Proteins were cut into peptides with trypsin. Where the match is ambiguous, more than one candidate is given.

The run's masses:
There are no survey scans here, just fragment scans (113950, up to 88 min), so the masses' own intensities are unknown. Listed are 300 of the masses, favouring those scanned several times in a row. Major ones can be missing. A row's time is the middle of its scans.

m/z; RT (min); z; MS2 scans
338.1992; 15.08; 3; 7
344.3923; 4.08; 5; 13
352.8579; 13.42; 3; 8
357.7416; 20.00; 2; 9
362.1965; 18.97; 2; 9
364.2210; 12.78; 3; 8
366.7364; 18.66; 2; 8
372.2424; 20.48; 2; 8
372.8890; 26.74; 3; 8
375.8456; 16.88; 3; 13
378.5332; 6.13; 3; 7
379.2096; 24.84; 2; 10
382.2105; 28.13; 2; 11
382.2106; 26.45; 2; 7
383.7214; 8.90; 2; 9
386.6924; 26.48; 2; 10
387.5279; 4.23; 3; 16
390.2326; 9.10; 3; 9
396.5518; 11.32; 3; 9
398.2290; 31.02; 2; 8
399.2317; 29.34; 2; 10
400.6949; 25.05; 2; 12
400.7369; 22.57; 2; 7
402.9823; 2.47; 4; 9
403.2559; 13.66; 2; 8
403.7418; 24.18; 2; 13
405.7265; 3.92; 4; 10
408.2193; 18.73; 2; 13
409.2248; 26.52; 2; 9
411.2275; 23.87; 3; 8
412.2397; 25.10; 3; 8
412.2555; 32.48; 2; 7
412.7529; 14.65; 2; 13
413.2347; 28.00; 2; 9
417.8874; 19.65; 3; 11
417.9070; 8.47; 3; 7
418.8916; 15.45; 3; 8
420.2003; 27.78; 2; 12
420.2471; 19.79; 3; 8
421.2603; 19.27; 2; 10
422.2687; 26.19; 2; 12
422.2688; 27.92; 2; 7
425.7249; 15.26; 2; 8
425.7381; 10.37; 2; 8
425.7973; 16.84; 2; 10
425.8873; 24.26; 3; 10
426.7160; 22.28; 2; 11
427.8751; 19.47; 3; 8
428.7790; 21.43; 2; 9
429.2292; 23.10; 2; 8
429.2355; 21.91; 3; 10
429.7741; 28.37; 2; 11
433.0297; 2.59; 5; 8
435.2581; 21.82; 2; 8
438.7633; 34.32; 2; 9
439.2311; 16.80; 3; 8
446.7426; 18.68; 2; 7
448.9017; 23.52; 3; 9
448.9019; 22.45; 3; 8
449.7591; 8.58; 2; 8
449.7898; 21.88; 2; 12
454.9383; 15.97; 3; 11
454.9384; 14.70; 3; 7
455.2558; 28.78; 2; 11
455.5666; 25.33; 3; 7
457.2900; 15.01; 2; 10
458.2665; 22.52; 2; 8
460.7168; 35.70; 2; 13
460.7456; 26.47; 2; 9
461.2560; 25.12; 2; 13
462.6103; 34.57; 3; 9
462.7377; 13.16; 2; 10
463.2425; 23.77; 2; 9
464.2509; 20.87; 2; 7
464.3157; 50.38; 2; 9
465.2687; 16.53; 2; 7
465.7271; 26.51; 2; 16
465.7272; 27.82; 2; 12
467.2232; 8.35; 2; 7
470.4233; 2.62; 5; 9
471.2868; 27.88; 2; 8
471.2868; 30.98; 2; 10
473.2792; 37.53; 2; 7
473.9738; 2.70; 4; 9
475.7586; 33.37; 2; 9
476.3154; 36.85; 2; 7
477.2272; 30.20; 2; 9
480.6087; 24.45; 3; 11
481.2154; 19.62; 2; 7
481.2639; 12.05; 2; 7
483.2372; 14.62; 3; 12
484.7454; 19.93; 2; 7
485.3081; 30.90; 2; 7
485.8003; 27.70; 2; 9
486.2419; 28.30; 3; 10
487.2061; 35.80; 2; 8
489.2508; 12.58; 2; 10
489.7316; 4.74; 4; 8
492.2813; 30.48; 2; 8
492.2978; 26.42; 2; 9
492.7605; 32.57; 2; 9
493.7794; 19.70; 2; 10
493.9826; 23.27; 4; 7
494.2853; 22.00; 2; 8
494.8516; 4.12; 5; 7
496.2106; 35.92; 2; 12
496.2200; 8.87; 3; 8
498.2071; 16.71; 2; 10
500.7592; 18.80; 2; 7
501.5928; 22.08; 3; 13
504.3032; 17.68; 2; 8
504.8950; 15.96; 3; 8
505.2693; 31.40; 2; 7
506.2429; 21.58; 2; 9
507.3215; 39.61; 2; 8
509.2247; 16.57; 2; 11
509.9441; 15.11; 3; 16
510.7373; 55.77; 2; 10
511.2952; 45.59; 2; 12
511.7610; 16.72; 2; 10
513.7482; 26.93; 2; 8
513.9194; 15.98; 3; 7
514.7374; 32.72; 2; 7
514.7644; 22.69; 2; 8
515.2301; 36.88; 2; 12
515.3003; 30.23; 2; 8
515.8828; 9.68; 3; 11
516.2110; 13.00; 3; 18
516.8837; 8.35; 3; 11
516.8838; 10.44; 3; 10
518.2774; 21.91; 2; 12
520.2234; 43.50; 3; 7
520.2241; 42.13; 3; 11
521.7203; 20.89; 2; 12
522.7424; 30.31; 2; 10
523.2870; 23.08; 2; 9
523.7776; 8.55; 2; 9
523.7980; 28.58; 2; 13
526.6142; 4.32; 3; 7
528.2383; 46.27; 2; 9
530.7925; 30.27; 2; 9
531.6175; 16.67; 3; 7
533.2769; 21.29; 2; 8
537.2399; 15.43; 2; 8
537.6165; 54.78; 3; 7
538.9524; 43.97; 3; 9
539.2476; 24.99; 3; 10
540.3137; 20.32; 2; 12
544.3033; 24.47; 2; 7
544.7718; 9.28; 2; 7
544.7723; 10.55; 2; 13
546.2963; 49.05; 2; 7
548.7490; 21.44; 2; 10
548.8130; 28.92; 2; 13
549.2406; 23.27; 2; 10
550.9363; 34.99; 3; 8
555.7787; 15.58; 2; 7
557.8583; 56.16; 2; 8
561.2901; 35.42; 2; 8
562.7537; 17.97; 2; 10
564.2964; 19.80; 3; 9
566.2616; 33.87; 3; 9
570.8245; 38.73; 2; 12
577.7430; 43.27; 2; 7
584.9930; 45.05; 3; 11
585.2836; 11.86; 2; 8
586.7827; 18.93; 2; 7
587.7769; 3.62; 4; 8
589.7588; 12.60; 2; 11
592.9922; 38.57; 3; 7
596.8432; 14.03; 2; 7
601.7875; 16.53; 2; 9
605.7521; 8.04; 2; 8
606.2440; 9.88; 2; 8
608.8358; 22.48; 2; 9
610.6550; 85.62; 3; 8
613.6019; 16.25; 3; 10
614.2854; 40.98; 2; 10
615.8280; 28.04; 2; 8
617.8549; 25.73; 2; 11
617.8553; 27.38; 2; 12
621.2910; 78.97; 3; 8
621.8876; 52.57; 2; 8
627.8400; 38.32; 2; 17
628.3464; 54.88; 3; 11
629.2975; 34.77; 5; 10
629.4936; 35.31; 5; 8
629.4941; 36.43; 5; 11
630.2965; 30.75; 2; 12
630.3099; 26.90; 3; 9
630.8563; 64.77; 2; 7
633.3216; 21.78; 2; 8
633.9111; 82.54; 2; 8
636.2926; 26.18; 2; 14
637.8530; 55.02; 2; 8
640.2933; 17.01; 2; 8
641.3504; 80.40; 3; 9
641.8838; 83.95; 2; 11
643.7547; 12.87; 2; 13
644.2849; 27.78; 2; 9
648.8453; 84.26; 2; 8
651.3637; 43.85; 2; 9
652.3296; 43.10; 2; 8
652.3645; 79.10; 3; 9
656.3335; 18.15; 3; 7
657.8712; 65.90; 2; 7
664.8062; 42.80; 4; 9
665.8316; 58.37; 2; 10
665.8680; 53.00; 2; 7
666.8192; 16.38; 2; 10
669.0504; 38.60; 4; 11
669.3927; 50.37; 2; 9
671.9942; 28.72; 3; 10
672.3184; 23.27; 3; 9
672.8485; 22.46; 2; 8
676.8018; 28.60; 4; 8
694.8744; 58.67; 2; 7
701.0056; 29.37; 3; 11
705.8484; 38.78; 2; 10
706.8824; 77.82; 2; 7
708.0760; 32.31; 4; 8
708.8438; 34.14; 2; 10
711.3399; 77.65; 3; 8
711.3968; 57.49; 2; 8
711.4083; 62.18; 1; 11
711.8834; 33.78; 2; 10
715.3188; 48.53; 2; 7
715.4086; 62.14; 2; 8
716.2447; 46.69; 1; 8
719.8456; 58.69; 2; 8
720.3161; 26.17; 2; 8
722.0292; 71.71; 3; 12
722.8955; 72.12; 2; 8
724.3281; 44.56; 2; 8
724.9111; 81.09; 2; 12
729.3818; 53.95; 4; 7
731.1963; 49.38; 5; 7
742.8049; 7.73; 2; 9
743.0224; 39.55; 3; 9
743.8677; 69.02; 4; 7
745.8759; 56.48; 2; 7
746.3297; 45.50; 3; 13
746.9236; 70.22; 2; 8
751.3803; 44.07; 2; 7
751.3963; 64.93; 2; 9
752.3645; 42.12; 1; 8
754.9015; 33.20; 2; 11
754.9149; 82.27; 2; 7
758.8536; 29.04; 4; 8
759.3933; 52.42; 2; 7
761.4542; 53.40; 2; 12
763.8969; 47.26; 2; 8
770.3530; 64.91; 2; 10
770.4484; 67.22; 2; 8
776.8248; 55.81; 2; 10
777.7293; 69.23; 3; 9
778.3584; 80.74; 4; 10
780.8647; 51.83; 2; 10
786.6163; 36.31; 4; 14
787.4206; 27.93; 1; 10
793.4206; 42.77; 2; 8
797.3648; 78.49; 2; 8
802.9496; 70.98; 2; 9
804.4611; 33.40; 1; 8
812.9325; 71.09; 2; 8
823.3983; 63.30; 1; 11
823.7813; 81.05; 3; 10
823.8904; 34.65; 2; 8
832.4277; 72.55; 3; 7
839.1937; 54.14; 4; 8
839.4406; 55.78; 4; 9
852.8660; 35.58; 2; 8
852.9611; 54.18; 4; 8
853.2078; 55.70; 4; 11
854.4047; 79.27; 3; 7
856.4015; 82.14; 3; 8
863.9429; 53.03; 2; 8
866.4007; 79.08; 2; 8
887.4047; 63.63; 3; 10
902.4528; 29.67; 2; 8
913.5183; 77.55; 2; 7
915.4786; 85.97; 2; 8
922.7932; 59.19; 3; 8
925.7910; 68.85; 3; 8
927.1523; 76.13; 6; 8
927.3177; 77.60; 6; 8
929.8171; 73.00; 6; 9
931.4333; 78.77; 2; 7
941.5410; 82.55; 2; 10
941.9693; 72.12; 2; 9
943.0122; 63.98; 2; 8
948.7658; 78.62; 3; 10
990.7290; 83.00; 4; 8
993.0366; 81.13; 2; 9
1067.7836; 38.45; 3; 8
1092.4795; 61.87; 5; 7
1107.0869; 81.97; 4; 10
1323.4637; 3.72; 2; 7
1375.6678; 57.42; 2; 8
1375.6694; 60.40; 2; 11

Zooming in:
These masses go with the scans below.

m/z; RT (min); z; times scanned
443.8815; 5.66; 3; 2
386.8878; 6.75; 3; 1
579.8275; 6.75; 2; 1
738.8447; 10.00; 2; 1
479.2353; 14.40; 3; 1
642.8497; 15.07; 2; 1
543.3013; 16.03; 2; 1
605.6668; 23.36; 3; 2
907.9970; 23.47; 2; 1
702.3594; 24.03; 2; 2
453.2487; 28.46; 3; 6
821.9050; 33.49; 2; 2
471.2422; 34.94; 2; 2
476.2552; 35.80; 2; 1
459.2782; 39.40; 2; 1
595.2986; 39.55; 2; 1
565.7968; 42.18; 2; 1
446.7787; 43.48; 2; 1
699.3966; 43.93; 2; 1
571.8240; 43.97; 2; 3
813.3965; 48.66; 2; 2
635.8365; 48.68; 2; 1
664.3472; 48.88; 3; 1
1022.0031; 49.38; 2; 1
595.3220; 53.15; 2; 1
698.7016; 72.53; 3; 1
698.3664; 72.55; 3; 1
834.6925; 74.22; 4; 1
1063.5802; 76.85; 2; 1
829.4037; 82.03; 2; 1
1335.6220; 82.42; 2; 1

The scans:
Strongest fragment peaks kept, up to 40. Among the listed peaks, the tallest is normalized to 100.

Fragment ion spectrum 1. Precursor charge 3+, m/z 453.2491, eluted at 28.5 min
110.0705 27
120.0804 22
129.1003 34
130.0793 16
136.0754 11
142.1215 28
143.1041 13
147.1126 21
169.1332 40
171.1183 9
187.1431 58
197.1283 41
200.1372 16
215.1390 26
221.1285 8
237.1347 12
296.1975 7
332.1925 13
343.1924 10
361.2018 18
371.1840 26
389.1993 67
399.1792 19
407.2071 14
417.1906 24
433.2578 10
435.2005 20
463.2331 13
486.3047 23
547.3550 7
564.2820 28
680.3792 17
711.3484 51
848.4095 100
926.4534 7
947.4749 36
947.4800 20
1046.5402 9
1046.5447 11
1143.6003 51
Best hit: ITPVVHFTMGGAK (secure)
Peak labels: 147.1126: y1 +K, 332.1925: y4 +GGA, 463.2331: y5 +M, 564.2820: y6 +T, 711.3484: y7 +F, 848.4095: y8 +H, 947.4749: y9 +V, 1046.5447: y10 +V, 1143.6003: y11 +P, 215.1390: b2 +IT, 200.1372: y2-H2O, 197.1283: b2-H2O, 187.1431: a2, 237.1347: internal VH, 296.1975: internal PVV, 433.2578: internal PVVH, 110.0705: immonium H, 120.0804: immonium F

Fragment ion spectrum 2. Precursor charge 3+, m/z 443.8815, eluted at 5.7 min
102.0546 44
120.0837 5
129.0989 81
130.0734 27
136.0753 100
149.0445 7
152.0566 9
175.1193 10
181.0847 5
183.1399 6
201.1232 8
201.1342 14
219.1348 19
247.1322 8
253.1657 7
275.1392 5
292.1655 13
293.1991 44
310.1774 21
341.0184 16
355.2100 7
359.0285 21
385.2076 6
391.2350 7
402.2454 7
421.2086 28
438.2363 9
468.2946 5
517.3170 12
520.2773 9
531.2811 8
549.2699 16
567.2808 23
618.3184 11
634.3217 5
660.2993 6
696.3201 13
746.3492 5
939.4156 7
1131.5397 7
Best hit: YKVENEEQYK (secure)
Peak labels: 310.1774: y2 +YK, 438.2363: y3 +Q, 567.2808: y4 +E, 696.3201: y5 +E, 939.4156: y7 +EN, 292.1655: b2 +YK, 391.2350: b3 +V, 520.2773: b4 +E, 634.3217: b5 +N, 421.2086: y3-NH3, 549.2699: y4-H2O, 275.1392: b2-NH3, 746.3492: b6-NH3, 102.0546: immonium E, 136.0753: immonium Y

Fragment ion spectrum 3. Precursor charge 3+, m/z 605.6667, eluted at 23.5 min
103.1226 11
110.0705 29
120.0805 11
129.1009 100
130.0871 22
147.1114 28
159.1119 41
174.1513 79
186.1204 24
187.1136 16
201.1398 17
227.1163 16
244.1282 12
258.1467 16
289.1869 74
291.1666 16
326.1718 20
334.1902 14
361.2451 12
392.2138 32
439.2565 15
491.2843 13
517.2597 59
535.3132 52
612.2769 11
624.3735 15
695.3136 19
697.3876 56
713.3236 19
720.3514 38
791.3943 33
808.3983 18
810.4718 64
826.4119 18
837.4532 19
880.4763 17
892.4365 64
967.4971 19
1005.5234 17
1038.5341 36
Best hit: SVGKPEVLITANDVTSGK (secure)
Peak labels: 147.1114: y1 +K, 291.1666: y3 +SG, 392.2138: y4 +T, 491.2843: y5 +V, 720.3514: y7 +ND, 791.3943: y8 +A, 892.4365: y9 +T, 1005.5234: y10 +I, 244.1282: b3 +SVG, 697.3876: b7, 810.4718: b8 +L, 129.1009: y1-H2O, 130.0871: y1-NH3, 159.1119: a2, 326.1718: internal PEV, 439.2565: internal PEVL

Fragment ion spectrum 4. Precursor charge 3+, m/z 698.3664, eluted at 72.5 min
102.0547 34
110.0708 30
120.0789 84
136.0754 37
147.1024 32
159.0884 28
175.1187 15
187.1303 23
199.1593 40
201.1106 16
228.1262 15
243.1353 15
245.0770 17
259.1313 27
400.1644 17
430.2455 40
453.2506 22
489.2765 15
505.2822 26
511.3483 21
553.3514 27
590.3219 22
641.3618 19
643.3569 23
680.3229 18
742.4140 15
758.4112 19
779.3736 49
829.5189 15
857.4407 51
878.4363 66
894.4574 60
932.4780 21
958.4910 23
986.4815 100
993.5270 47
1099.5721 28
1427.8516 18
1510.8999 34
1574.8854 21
Best hit: RIEELTDEIVDELNYLK with an M+1 precursor (probable)
Peak labels: 894.4574: y7, 993.5270: y8 +V, 641.3618: b5, 742.4140: b6 +T, 857.4407: b7 +D, 986.4815: b8 +E, 1099.5721: b9 +I, 958.4910: a8, 102.0547: immonium E, 136.0754: immonium Y

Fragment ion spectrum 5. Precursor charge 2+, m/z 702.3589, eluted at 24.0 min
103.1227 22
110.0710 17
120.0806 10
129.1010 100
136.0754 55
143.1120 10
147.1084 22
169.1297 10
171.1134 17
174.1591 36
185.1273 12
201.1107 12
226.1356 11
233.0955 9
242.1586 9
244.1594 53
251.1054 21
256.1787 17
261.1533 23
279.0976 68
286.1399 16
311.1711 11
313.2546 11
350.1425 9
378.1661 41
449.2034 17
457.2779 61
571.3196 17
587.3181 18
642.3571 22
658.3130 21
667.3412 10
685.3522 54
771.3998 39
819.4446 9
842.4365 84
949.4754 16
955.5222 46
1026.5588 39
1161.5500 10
Best hit: YDVALAEANPVNK (secure)
Peak labels: 261.1533: y2 +NK, 457.2779: y4 +PV, 571.3196: y5 +N, 642.3571: y6 +A, 771.3998: y7 +E, 842.4365: y8 +A, 955.5222: y9 +L, 1026.5588: y10 +A, 279.0976: b2 +YD, 378.1661: b3 +V, 449.2034: b4 +A, 129.1010: y1-H2O, 251.1054: a2, 171.1134: internal VA, 185.1273: internal AL, 286.1399: internal DVA, 311.1711: internal NPV, 136.0754: immonium Y

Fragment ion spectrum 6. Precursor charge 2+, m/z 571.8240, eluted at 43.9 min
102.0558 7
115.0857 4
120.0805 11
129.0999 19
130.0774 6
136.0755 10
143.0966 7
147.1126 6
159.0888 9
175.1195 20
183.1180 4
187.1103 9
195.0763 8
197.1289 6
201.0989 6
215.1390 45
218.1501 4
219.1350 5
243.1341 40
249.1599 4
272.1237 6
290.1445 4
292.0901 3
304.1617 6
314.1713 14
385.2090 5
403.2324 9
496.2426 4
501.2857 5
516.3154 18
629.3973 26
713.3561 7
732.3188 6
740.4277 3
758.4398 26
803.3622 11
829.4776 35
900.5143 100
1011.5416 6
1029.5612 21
Best hit: LEAAELLIDR (secure)
Peak labels: 175.1195: y1 +R, 290.1445: y2 +D, 403.2324: y3 +I, 516.3154: y4 +L, 629.3973: y5 +L, 758.4398: y6 +E, 829.4776: y7 +A, 900.5143: y8 +A, 1029.5612: y9 +E, 243.1341: b2 +LE, 314.1713: b3 +A, 385.2090: b4 +A, 740.4277: b7 +ELL, 1011.5416: y9-H2O, 496.2426: b5-H2O, 215.1390: a2, 272.1237: internal EAA, 102.0558: immonium E

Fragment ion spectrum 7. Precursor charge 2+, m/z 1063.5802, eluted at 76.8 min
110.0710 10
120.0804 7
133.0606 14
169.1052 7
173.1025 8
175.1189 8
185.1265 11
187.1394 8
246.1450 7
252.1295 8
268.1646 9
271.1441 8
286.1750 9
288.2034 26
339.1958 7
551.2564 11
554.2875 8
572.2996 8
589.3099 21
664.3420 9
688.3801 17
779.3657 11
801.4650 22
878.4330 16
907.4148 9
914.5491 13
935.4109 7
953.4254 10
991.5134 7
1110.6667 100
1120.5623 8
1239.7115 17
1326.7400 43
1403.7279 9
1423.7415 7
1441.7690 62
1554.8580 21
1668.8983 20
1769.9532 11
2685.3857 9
Best hit: IATATNLDSEPVILVWDLR (secure)
Peak labels: 175.1189: y1 +R, 288.2034: y2 +L, 589.3099: y4 +WD, 688.3801: y5 +V, 801.4650: y6 +L, 914.5491: y7 +I, 1110.6667: y9 +PV, 1239.7115: y10 +E, 1326.7400: y11 +S, 1441.7690: y12 +D, 1554.8580: y13 +L, 1668.8983: y14 +N, 1769.9532: y15 +T, 185.1265: b2 +IA, 286.1750: b3 +T, 572.2996: b6 +ATN, 1423.7415: y12-H2O, 268.1646: b3-H2O, 554.2875: b6-H2O

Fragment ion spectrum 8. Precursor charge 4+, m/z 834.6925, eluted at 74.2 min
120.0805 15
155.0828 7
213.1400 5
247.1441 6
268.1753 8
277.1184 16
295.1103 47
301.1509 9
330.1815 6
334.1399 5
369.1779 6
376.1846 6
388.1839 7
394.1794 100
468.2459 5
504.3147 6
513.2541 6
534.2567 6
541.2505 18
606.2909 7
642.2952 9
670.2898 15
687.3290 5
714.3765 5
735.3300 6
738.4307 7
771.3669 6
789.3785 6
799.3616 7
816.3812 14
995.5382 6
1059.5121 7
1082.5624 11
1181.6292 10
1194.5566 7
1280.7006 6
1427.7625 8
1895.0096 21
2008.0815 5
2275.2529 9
Best hit: IVFQGEADQAPGIIPGDVVFVVSEQPHPLFK with an M+2 precursor (probable)
Peak labels: 504.3147: y4, 738.4307: y6 +PH, 995.5382: y8 +EQ, 1082.5624: y9 +S, 1181.6292: y10 +V, 1280.7006: y11 +V, 1427.7625: y12 +F, 1895.0096: y17, 2008.0815: y18 +I, 2275.2529: y21 +PGI, 1059.5121: b10, 369.1779: internal PGDV, 468.2459: internal PGDVV, 120.0805: immonium F

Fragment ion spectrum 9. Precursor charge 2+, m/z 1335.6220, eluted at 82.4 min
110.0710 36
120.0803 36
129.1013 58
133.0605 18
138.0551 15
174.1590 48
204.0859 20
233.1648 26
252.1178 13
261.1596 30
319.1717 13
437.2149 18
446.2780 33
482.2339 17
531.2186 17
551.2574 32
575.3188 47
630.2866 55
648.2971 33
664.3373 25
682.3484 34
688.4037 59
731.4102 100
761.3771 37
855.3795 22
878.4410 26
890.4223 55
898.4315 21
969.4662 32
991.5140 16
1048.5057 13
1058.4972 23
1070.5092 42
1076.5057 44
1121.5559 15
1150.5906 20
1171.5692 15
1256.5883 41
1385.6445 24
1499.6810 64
Best hit: FIFFDGEEAINEWTATDSLYGSR with an M+2 precursor (probable)
Peak labels: 319.1717: y3 +GSR, 482.2339: y4 +Y, 682.3484: y6 +SL, 898.4315: y8 +TD, 969.4662: y9 +A, 1070.5092: y10 +T, 1256.5883: y11 +W, 1385.6445: y12 +E, 1499.6810: y13 +N, 261.1596: b2 +FI, 664.3373: y6-H2O, 233.1648: a2, 531.2186: internal NEWT, 120.0803: immonium F

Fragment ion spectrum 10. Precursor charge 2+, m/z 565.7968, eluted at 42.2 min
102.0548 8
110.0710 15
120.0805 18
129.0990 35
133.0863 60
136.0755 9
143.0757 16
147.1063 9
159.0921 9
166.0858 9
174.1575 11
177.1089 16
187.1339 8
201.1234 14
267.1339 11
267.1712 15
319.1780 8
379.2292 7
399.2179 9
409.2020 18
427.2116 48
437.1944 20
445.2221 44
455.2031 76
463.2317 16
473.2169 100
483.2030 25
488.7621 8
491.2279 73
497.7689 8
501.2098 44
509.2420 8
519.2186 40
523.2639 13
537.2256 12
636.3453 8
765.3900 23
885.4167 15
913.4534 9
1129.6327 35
Best hit: HVTNALEVTF (probable)
Peak labels: 166.0858: y1 +F, 267.1339: y2 +T, 523.2639: b5, 636.3453: b6 +L, 765.3900: b7 +E, 102.0548: immonium E, 110.0710: immonium H, 120.0805: immonium F

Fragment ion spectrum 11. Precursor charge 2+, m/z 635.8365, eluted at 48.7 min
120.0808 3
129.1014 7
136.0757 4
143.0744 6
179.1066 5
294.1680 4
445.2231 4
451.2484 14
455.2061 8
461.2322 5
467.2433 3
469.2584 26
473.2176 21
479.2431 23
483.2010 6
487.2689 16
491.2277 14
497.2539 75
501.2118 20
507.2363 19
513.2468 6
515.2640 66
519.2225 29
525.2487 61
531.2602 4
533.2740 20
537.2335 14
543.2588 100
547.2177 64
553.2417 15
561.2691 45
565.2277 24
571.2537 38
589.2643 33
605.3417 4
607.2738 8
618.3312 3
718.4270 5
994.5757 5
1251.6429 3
Best hit: QM(+15.99)YLLGYLPR with an M+1 precursor (outside chance)
Peak labels: 605.3417: y5, 718.4270: y6 +L, 994.5757: y8 +YL, 136.0757: immonium Y

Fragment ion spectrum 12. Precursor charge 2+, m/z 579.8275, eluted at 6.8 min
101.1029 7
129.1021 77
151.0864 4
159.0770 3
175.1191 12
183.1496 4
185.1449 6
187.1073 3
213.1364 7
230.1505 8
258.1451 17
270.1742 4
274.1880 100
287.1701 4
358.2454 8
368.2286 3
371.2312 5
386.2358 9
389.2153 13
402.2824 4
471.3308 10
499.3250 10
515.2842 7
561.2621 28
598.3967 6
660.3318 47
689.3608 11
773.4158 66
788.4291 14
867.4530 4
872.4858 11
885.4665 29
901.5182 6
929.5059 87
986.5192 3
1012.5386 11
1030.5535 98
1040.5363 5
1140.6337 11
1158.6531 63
Best hit: KTGVIVGDDVR (secure)
Peak labels: 175.1191: y1 +R, 274.1880: y2 +V, 389.2153: y3 +D, 561.2621: y5 +GD, 660.3318: y6 +V, 773.4158: y7 +I, 872.4858: y8 +V, 929.5059: y9 +G, 1030.5535: y10 +T, 230.1505: b2 +KT, 287.1701: b3 +G, 386.2358: b4 +V, 499.3250: b5 +I, 598.3967: b6 +V, 885.4665: b9 +GDD, 1012.5386: y10-H2O, 368.2286: b4-H2O, 867.4530: b9-H2O, 358.2454: a4, 471.3308: a5, 1158.6531: prec, 159.0770: internal TG, 258.1451: internal TGV, 371.2312: internal TGVI

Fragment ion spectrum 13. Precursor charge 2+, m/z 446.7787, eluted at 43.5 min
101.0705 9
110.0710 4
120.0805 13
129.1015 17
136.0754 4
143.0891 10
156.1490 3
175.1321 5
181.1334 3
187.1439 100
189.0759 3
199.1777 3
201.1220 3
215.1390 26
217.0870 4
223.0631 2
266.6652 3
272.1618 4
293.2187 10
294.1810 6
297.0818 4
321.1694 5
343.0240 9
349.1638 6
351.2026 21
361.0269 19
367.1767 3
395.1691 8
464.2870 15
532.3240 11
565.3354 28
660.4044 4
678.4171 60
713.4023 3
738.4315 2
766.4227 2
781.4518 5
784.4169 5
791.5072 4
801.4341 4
Best hit: TLITIGFK (secure)
Peak labels: 294.1810: y2 +FK, 351.2026: y3 +G, 464.2870: y4 +I, 565.3354: y5 +T, 678.4171: y6 +I, 791.5072: y7 +L, 215.1390: b2 +TL, 129.1015: y1-H2O, 660.4044: y6-H2O, 187.1439: a2, 272.1618: internal TIG, 120.0805: immonium F

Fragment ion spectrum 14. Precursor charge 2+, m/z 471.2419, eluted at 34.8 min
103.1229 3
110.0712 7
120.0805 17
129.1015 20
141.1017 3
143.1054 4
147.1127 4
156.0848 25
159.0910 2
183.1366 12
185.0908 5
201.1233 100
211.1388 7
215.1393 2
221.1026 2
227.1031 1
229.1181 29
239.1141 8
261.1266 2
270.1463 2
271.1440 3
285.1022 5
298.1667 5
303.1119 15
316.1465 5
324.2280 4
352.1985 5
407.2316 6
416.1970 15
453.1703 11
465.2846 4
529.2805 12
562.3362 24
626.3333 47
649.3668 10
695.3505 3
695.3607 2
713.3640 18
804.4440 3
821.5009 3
Best hit: DLSPLLM(+15.99)H (secure)
Peak labels: 303.1119: y2 +M(+15.99)H, 416.1970: y3 +L, 529.2805: y4 +L, 626.3333: y5 +P, 713.3640: y6 +S, 229.1181: b2 +DL, 316.1465: b3 +S, 239.1141: y2-CH4SO, 285.1022: y2-H2O, 352.1985: y3-CH4SO, 465.2846: y4-CH4SO, 562.3362: y5-CH4SO, 649.3668: y6-CH4SO, 695.3505: y6-H2O, 201.1233: a2, 185.0908: internal SP, 261.1266: internal LM(+15.99), 324.2280: internal PLL, 110.0712: immonium H

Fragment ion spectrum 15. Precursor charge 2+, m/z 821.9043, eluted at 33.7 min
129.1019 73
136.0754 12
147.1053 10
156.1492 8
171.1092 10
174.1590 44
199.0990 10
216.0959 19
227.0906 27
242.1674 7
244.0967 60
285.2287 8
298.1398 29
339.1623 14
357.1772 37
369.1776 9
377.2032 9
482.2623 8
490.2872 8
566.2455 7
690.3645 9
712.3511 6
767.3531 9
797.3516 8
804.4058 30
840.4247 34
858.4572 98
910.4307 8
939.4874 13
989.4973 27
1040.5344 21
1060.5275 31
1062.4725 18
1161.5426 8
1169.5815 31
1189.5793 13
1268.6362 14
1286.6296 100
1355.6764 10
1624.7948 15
Best hit: QDLPEAMPAAEITEK (secure)
Peak labels: 377.2032: y3 +TEK, 490.2872: y4 +I, 690.3645: y6 +AE, 858.4572: y8 +PA, 989.4973: y9 +M, 1060.5275: y10 +A, 1189.5793: y11 +E, 1286.6296: y12 +P, 357.1772: b3 +QDL, 129.1019: y1-H2O, 339.1623: b3-H2O, 566.2455: b5-NH3, 216.0959: a2, 298.1398: internal PEA, 369.1776: internal PAAE, 482.2623: internal PAAEI

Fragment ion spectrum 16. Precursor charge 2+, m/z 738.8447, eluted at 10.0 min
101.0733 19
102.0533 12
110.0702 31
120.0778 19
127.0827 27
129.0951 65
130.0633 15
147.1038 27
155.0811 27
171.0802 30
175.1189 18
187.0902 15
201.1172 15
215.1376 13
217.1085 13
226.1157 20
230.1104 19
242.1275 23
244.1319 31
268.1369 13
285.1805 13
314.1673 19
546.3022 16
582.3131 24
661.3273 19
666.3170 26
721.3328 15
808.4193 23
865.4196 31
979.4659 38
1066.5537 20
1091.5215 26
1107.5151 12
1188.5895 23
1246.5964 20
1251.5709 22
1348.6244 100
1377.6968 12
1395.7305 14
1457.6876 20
Best hit: GAPGSQNGFDNSGLR (secure)
Peak labels: 175.1189: y1 +R, 546.3022: y5, 661.3273: y6 +D, 865.4196: y8 +GF, 979.4659: y9 +N, 1107.5151: y10 +Q, 1251.5709: y12 +GS, 1348.6244: y13 +P, 226.1157: b3 +GAP, 120.0778: immonium F

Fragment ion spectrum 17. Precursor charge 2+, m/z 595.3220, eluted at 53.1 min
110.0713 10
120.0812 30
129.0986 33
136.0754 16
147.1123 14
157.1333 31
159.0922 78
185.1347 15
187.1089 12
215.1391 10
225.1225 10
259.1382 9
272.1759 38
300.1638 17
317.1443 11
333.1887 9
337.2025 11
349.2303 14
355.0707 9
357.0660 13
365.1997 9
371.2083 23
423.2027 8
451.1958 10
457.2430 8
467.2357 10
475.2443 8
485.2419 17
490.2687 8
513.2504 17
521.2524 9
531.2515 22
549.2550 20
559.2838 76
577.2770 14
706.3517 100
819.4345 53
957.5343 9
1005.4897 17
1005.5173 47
Best hit: ALWIFPEGTR (uncertain); alternatively AIWIFPEGTR (uncertain)
Peak labels (best match): 333.1887: y3 +GTR, 559.2838: y5 +PE, 706.3517: y6 +F, 819.4345: y7 +I, 1005.5173: y8 +W, 371.2083: b3 +ALW, 259.1382: y2-NH3, 157.1333: a2, 120.0812: immonium F, 159.0922: immonium W

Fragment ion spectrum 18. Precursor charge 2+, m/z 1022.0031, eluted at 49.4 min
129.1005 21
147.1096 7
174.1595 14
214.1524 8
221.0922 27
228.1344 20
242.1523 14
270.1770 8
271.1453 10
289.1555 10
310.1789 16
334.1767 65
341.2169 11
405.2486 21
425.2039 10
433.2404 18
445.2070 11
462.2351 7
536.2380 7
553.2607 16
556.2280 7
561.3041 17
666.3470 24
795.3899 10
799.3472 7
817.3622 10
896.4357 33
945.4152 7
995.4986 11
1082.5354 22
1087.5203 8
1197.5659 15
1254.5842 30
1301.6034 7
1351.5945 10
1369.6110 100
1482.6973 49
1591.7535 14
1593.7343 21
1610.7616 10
Best hit: YGLVQIDGDSVTELQDYK (secure)
Peak labels: 310.1789: y2 +YK, 425.2039: y3 +D, 553.2607: y4 +Q, 666.3470: y5 +L, 795.3899: y6 +E, 896.4357: y7 +T, 995.4986: y8 +V, 1082.5354: y9 +S, 1197.5659: y10 +D, 1254.5842: y11 +G, 1369.6110: y12 +D, 1482.6973: y13 +I, 1610.7616: y14 +Q, 221.0922: b2 +YG, 334.1767: b3 +L, 433.2404: b4 +V, 561.3041: b5 +Q, 536.2380: y4-NH3, 1351.5945: y12-H2O, 1593.7343: y14-NH3, 405.2486: a4, 228.1344: internal VQ, 242.1523: internal QI, 341.2169: internal LVQ

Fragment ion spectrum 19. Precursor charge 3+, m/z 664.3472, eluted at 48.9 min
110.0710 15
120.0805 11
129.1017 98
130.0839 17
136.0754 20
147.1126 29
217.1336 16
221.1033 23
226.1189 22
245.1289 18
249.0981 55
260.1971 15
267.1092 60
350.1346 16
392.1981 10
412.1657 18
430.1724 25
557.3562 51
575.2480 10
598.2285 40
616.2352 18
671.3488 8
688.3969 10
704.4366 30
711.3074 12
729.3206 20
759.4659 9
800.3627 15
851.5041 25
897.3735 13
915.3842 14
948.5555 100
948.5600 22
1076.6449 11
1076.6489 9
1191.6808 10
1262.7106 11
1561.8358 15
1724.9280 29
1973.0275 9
Best hit: EHYADLADKPFFPSLLK (secure)
Peak labels: 147.1126: y1 +K, 260.1971: y2 +L, 704.4366: y6, 851.5041: y7 +F, 948.5555: y8 +P, 1076.6489: y9 +K, 1191.6808: y10 +D, 1262.7106: y11 +A, 688.3969: y12++ +L, 1724.9280: y15 +YAD, 267.1092: b2 +EH, 430.1724: b3 +Y, 616.2352: b5 +AD, 729.3206: b6 +L, 800.3627: b7 +A, 915.3842: b8 +D, 129.1017: y1-H2O, 130.0839: y1-NH3, 249.0981: b2-H2O, 412.1657: b3-H2O, 598.2285: b5-H2O, 711.3074: b6-H2O, 897.3735: b8-H2O, 217.1336: internal PF-CO, 245.1289: internal PF, 350.1346: internal YAD, 392.1981: internal PFF, 110.0710: immonium H, 120.0805: immonium F, 136.0754: immonium Y

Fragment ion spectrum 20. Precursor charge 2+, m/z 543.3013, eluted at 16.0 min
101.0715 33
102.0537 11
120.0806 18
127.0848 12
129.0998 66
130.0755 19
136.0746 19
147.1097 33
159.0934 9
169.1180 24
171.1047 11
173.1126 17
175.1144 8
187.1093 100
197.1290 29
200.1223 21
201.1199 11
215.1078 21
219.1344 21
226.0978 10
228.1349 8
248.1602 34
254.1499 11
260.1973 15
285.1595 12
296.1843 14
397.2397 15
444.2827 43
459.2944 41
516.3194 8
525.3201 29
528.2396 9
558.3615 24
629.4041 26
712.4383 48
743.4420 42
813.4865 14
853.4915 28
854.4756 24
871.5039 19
Best hit: DVQNAVAQIK (secure)
Peak labels: 260.1973: y2 +IK, 459.2944: y4 +AQ, 558.3615: y5 +V, 629.4041: y6 +A, 743.4420: y7 +N, 871.5039: y8 +Q, 528.2396: b5, 854.4756: y8-NH3, 187.1093: a2, 101.0715: immonium Q

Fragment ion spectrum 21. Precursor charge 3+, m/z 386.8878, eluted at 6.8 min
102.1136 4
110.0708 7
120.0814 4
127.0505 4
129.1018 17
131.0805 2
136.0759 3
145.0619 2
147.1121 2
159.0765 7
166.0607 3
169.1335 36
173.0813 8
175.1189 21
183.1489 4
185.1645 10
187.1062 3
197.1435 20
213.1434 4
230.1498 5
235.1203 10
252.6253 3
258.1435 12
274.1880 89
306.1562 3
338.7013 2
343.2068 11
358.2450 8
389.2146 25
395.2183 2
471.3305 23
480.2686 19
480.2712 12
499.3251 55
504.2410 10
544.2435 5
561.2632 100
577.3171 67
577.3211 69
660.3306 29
The same neutral mass as scan 12, in a different charge state and at about the same time. Recurring here: that scan's b2, b5, y1, y2, y3, y5 and y6.
Best hit: KTGVIVGDDVR (secure)
Peak labels: 175.1189: y1 +R, 274.1880: y2 +V, 389.2146: y3 +D, 504.2410: y4 +D, 252.6253: y4++, 561.2632: y5 +G, 660.3306: y6 +V, 230.1498: b2 +KT, 499.3251: b5 +GVI, 471.3305: a5, 131.0805: internal TG-CO, 159.0765: internal TG, 258.1435: internal TGV

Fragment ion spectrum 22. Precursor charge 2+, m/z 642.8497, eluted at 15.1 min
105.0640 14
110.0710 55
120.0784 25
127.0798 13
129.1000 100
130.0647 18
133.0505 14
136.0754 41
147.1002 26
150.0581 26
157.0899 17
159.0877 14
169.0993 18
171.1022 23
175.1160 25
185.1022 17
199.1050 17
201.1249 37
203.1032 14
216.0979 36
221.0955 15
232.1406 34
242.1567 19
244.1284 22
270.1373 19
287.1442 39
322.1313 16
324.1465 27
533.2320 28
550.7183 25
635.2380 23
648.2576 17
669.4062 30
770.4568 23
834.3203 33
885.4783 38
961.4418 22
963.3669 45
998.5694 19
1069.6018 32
Best hit: SQAIDTPGVIQR (secure)
Peak labels: 175.1160: y1 +R, 669.4062: y6, 770.4568: y7 +T, 885.4783: y8 +D, 998.5694: y9 +I, 1069.6018: y10 +A, 216.0979: b2 +SQ

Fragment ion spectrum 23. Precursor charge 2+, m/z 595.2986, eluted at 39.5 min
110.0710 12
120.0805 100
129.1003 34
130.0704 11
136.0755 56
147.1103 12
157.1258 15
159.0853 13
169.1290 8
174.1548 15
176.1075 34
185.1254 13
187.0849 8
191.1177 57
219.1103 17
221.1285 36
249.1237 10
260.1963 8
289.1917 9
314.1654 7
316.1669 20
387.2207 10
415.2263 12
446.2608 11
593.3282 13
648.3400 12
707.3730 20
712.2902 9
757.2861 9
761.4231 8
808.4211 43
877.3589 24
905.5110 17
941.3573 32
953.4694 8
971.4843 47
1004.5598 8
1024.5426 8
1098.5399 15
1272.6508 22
Best hit: AFYTNFGEIK (secure)
Peak labels: 147.1103: y1 +K, 260.1963: y2 +I, 446.2608: y4 +GE, 593.3282: y5 +F, 707.3730: y6 +N, 808.4211: y7 +T, 971.4843: y8 +Y, 219.1103: b2 +AF, 953.4694: y8-H2O, 191.1177: a2, 120.0805: immonium F, 136.0755: immonium Y

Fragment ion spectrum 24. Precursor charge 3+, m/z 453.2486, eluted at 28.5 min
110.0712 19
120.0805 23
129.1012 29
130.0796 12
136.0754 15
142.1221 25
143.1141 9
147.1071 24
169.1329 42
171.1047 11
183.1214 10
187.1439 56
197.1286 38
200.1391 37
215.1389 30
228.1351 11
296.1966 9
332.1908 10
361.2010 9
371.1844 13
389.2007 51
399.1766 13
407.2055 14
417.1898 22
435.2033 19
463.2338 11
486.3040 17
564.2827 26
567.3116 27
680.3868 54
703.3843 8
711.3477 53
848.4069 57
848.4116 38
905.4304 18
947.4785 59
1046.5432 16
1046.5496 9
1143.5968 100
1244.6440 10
The same precursor as scan 1 and at about the same time. Shared peaks include that scan's y4, y5, y6, y7, y8, y9, y10 and y11.
Best hit: ITPVVHFTMGGAK (secure)
Peak labels: 332.1908: y4, 463.2338: y5 +M, 564.2827: y6 +T, 711.3477: y7 +F, 848.4069: y8 +H, 947.4785: y9 +V, 1046.5432: y10 +V, 1143.5968: y11 +P, 1244.6440: y12 +T, 215.1389: b2 +IT, 129.1012: y1-H2O, 200.1391: y2-H2O, 197.1286: b2-H2O, 187.1439: a2, 296.1966: internal PVV, 110.0712: immonium H, 120.0805: immonium F

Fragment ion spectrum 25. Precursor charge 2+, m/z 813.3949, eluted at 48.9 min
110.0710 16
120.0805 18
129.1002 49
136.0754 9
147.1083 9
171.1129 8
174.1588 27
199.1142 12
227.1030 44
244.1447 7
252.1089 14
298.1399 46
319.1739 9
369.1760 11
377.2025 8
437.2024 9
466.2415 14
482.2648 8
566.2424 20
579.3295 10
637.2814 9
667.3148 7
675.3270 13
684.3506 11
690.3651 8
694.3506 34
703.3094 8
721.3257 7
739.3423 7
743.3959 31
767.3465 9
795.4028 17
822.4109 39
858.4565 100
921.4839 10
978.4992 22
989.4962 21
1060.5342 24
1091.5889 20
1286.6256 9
Compared with scan 15, the neutral mass is about 17.02 Da lighter. The peaks in common include scan 15's y3, y6, y8, y9, y10 and y12.
Best hit: (-17.03)-QDLPEAMPAAEITEK (probable)
Peak labels: 377.2025: y3 +TEK, 690.3651: y6 +AEI, 858.4565: y8 +PA, 989.4962: y9 +M, 1060.5342: y10 +A, 1286.6256: y12 +PE, 437.2024: b4, 566.2424: b5 +E, 637.2814: b6 +A, 743.3959: y7-H2O, 298.1399: internal PEA, 369.1760: internal PAAE

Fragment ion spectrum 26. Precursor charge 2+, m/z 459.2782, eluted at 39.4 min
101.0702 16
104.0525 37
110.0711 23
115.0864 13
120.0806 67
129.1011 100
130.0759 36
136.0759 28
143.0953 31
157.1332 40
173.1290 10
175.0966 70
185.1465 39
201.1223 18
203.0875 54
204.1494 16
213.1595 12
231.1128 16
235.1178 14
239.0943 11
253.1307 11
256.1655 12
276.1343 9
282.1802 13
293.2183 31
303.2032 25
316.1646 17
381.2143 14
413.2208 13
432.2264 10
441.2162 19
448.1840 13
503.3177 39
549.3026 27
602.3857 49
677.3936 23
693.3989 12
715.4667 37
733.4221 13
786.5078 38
Best hit: MAIVSLVGK (secure)
Peak labels: 303.2032: y3 +VGK, 503.3177: y5 +SL, 602.3857: y6 +V, 715.4667: y7 +I, 786.5078: y8 +A, 203.0875: b2 +MA, 316.1646: b3 +I, 129.1011: y1-H2O, 104.0525: immonium M

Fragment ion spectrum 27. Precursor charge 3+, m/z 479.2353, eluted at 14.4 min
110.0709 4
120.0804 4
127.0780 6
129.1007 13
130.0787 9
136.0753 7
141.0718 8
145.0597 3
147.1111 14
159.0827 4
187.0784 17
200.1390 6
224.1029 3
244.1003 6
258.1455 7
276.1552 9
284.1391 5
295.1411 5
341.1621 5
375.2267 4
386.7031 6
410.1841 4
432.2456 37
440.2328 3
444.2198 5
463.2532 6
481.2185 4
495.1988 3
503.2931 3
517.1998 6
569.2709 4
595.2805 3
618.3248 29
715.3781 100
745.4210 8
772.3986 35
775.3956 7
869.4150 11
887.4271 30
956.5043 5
Best hit: YWKADGPWGVEK (probable)
Peak labels: 147.1111: y1 +K, 276.1552: y2 +E, 375.2267: y3 +V, 432.2456: y4 +G, 618.3248: y5 +W, 715.3781: y6 +P, 772.3986: y7 +G, 386.7031: y7++, 887.4271: y8 +D, 444.2198: y8++, 129.1007: y1-H2O, 258.1455: y2-H2O, 869.4150: y8-H2O, 200.1390: internal KA, 284.1391: internal PW, 341.1621: internal GPW, 440.2328: internal PWGV, 569.2709: internal PWGVE, 136.0753: immonium Y

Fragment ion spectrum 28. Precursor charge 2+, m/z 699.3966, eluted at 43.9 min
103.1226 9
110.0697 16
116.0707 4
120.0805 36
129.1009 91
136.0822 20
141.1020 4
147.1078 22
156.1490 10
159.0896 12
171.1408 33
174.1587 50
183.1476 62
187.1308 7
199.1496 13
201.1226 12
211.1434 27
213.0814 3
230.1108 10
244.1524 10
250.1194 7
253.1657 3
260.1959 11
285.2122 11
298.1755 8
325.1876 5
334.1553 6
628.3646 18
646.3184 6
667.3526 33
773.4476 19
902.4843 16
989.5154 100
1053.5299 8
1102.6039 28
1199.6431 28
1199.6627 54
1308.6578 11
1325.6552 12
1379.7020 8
Best hit: VVPLSEGDIEVLK (secure)
Peak labels: 260.1959: y2 +LK, 773.4476: y7, 902.4843: y8 +E, 989.5154: y9 +S, 1102.6039: y10 +L, 1199.6431: y11 +P, 129.1009: y1-H2O, 298.1755: internal PLS

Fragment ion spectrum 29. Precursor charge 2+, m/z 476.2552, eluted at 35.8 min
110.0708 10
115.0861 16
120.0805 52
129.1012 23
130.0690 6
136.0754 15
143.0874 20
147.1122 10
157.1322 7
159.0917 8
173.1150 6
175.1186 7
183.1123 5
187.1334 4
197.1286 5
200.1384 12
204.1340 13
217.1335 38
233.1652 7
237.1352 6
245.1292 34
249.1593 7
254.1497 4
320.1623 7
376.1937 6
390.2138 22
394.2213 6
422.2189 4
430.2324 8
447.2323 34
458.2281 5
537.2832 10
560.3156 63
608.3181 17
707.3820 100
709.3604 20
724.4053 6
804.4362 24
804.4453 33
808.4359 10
Best hit: FPFIANSR (secure)
Peak labels: 175.1186: y1 +R, 376.1937: y3 +NS, 447.2323: y4 +A, 560.3156: y5 +I, 707.3820: y6 +F, 804.4362: y7 +P, 245.1292: b2 +FP, 217.1335: a2, 120.0805: immonium F

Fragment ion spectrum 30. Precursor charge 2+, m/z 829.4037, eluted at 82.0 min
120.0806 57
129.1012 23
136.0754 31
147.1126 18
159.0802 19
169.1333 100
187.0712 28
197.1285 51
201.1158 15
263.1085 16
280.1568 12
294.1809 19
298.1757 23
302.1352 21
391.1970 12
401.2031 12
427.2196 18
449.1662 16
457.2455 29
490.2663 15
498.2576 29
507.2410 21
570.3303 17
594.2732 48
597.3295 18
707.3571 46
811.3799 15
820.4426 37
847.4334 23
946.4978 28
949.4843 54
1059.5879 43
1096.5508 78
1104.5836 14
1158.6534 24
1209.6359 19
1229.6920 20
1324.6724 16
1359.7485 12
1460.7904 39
Best hit: GEFDLFEILSTGSDK (secure)
Peak labels: 147.1126: y1 +K, 507.2410: y5, 594.2732: y6 +S, 707.3571: y7 +L, 820.4426: y8 +I, 949.4843: y9 +E, 1096.5508: y10 +F, 1209.6359: y11 +L, 1324.6724: y12 +D, 187.0712: b2 +GE, 449.1662: b4 +FD, 129.1012: y1-H2O, 120.0806: immonium F

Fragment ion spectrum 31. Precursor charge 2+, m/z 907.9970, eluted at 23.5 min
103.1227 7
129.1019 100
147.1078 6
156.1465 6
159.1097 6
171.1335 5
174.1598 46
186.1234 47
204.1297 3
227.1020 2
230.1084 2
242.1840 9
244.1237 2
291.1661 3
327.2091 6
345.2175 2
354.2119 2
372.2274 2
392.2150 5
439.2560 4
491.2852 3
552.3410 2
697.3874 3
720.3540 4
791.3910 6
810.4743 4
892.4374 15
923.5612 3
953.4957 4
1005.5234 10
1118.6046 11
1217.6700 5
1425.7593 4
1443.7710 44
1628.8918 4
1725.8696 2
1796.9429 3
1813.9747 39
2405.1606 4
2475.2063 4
Same neutral mass as scan 3, at another charge and at about the same time. The peaks in common include scan 3's b8, y3, y4, y5, y7, y8, y9 and y10.
Best hit: SVGKPEVLITANDVTSGK (secure)
Peak labels: 291.1661: y3 +SGK, 392.2150: y4 +T, 491.2852: y5 +V, 720.3540: y7 +ND, 791.3910: y8 +A, 892.4374: y9 +T, 1005.5234: y10 +I, 1118.6046: y11 +L, 1217.6700: y12 +V, 1443.7710: y14 +PE, 1628.8918: y16 +GK, 372.2274: b4, 697.3874: b7 +PEV, 810.4743: b8 +L, 923.5612: b9 +I, 129.1019: y1-H2O, 186.1234: y2-H2O, 1425.7593: y14-H2O, 354.2119: b4-H2O, 439.2560: internal PEVL, 552.3410: internal PEVLI

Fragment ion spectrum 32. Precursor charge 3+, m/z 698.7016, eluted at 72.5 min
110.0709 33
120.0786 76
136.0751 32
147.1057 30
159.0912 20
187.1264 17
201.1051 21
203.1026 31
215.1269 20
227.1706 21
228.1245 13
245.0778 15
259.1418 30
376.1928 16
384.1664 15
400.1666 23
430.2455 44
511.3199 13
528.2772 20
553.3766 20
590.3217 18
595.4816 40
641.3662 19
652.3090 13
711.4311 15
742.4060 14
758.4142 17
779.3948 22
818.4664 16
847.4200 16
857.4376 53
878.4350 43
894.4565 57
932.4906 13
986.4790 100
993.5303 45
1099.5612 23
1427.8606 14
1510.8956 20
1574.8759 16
Best hit: RIEELTDEIVDELNYLK with an M+2 precursor (secure)
Peak labels: 894.4565: y7, 993.5303: y8 +V, 528.2772: b4, 641.3662: b5 +L, 742.4060: b6 +T, 857.4376: b7 +D, 986.4790: b8 +E, 1099.5612: b9 +I, 136.0751: immonium Y

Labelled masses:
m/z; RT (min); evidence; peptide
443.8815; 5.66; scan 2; YKVENEEQYK
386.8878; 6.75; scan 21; KTGVIVGDDVR
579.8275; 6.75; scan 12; KTGVIVGDDVR
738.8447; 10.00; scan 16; GAPGSQNGFDNSGLR
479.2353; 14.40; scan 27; YWKADGPWGVEK
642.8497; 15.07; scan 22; SQAIDTPGVIQR
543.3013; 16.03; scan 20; DVQNAVAQIK
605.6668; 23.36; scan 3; SVGKPEVLITANDVTSGK
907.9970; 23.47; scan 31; SVGKPEVLITANDVTSGK
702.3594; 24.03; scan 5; YDVALAEANPVNK
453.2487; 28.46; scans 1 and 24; ITPVVHFTMGGAK
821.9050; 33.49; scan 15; QDLPEAMPAAEITEK
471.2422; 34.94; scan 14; DLSPLLM(+15.99)H
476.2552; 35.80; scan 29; FPFIANSR
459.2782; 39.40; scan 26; MAIVSLVGK
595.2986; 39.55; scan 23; AFYTNFGEIK
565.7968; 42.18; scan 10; HVTNALEVTF
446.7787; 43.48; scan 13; TLITIGFK
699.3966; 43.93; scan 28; VVPLSEGDIEVLK
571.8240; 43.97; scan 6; LEAAELLIDR
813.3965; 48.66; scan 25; (-17.03)-QDLPEAMPAAEITEK
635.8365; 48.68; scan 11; QM(+15.99)YLLGYLPR with an M+1 precursor (only a guess)
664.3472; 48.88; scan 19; EHYADLADKPFFPSLLK
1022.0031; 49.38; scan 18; YGLVQIDGDSVTELQDYK
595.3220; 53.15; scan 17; ALWIFPEGTR (I or L uncertain)
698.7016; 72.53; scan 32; RIEELTDEIVDELNYLK with an M+2 precursor
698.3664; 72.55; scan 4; RIEELTDEIVDELNYLK with an M+1 precursor
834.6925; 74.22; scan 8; IVFQGEADQAPGIIPGDVVFVVSEQPHPLFK with an M+2 precursor
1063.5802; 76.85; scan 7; IATATNLDSEPVILVWDLR
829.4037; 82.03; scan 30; GEFDLFEILSTGSDK
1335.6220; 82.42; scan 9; FIFFDGEEAINEWTATDSLYGSR with an M+2 precursor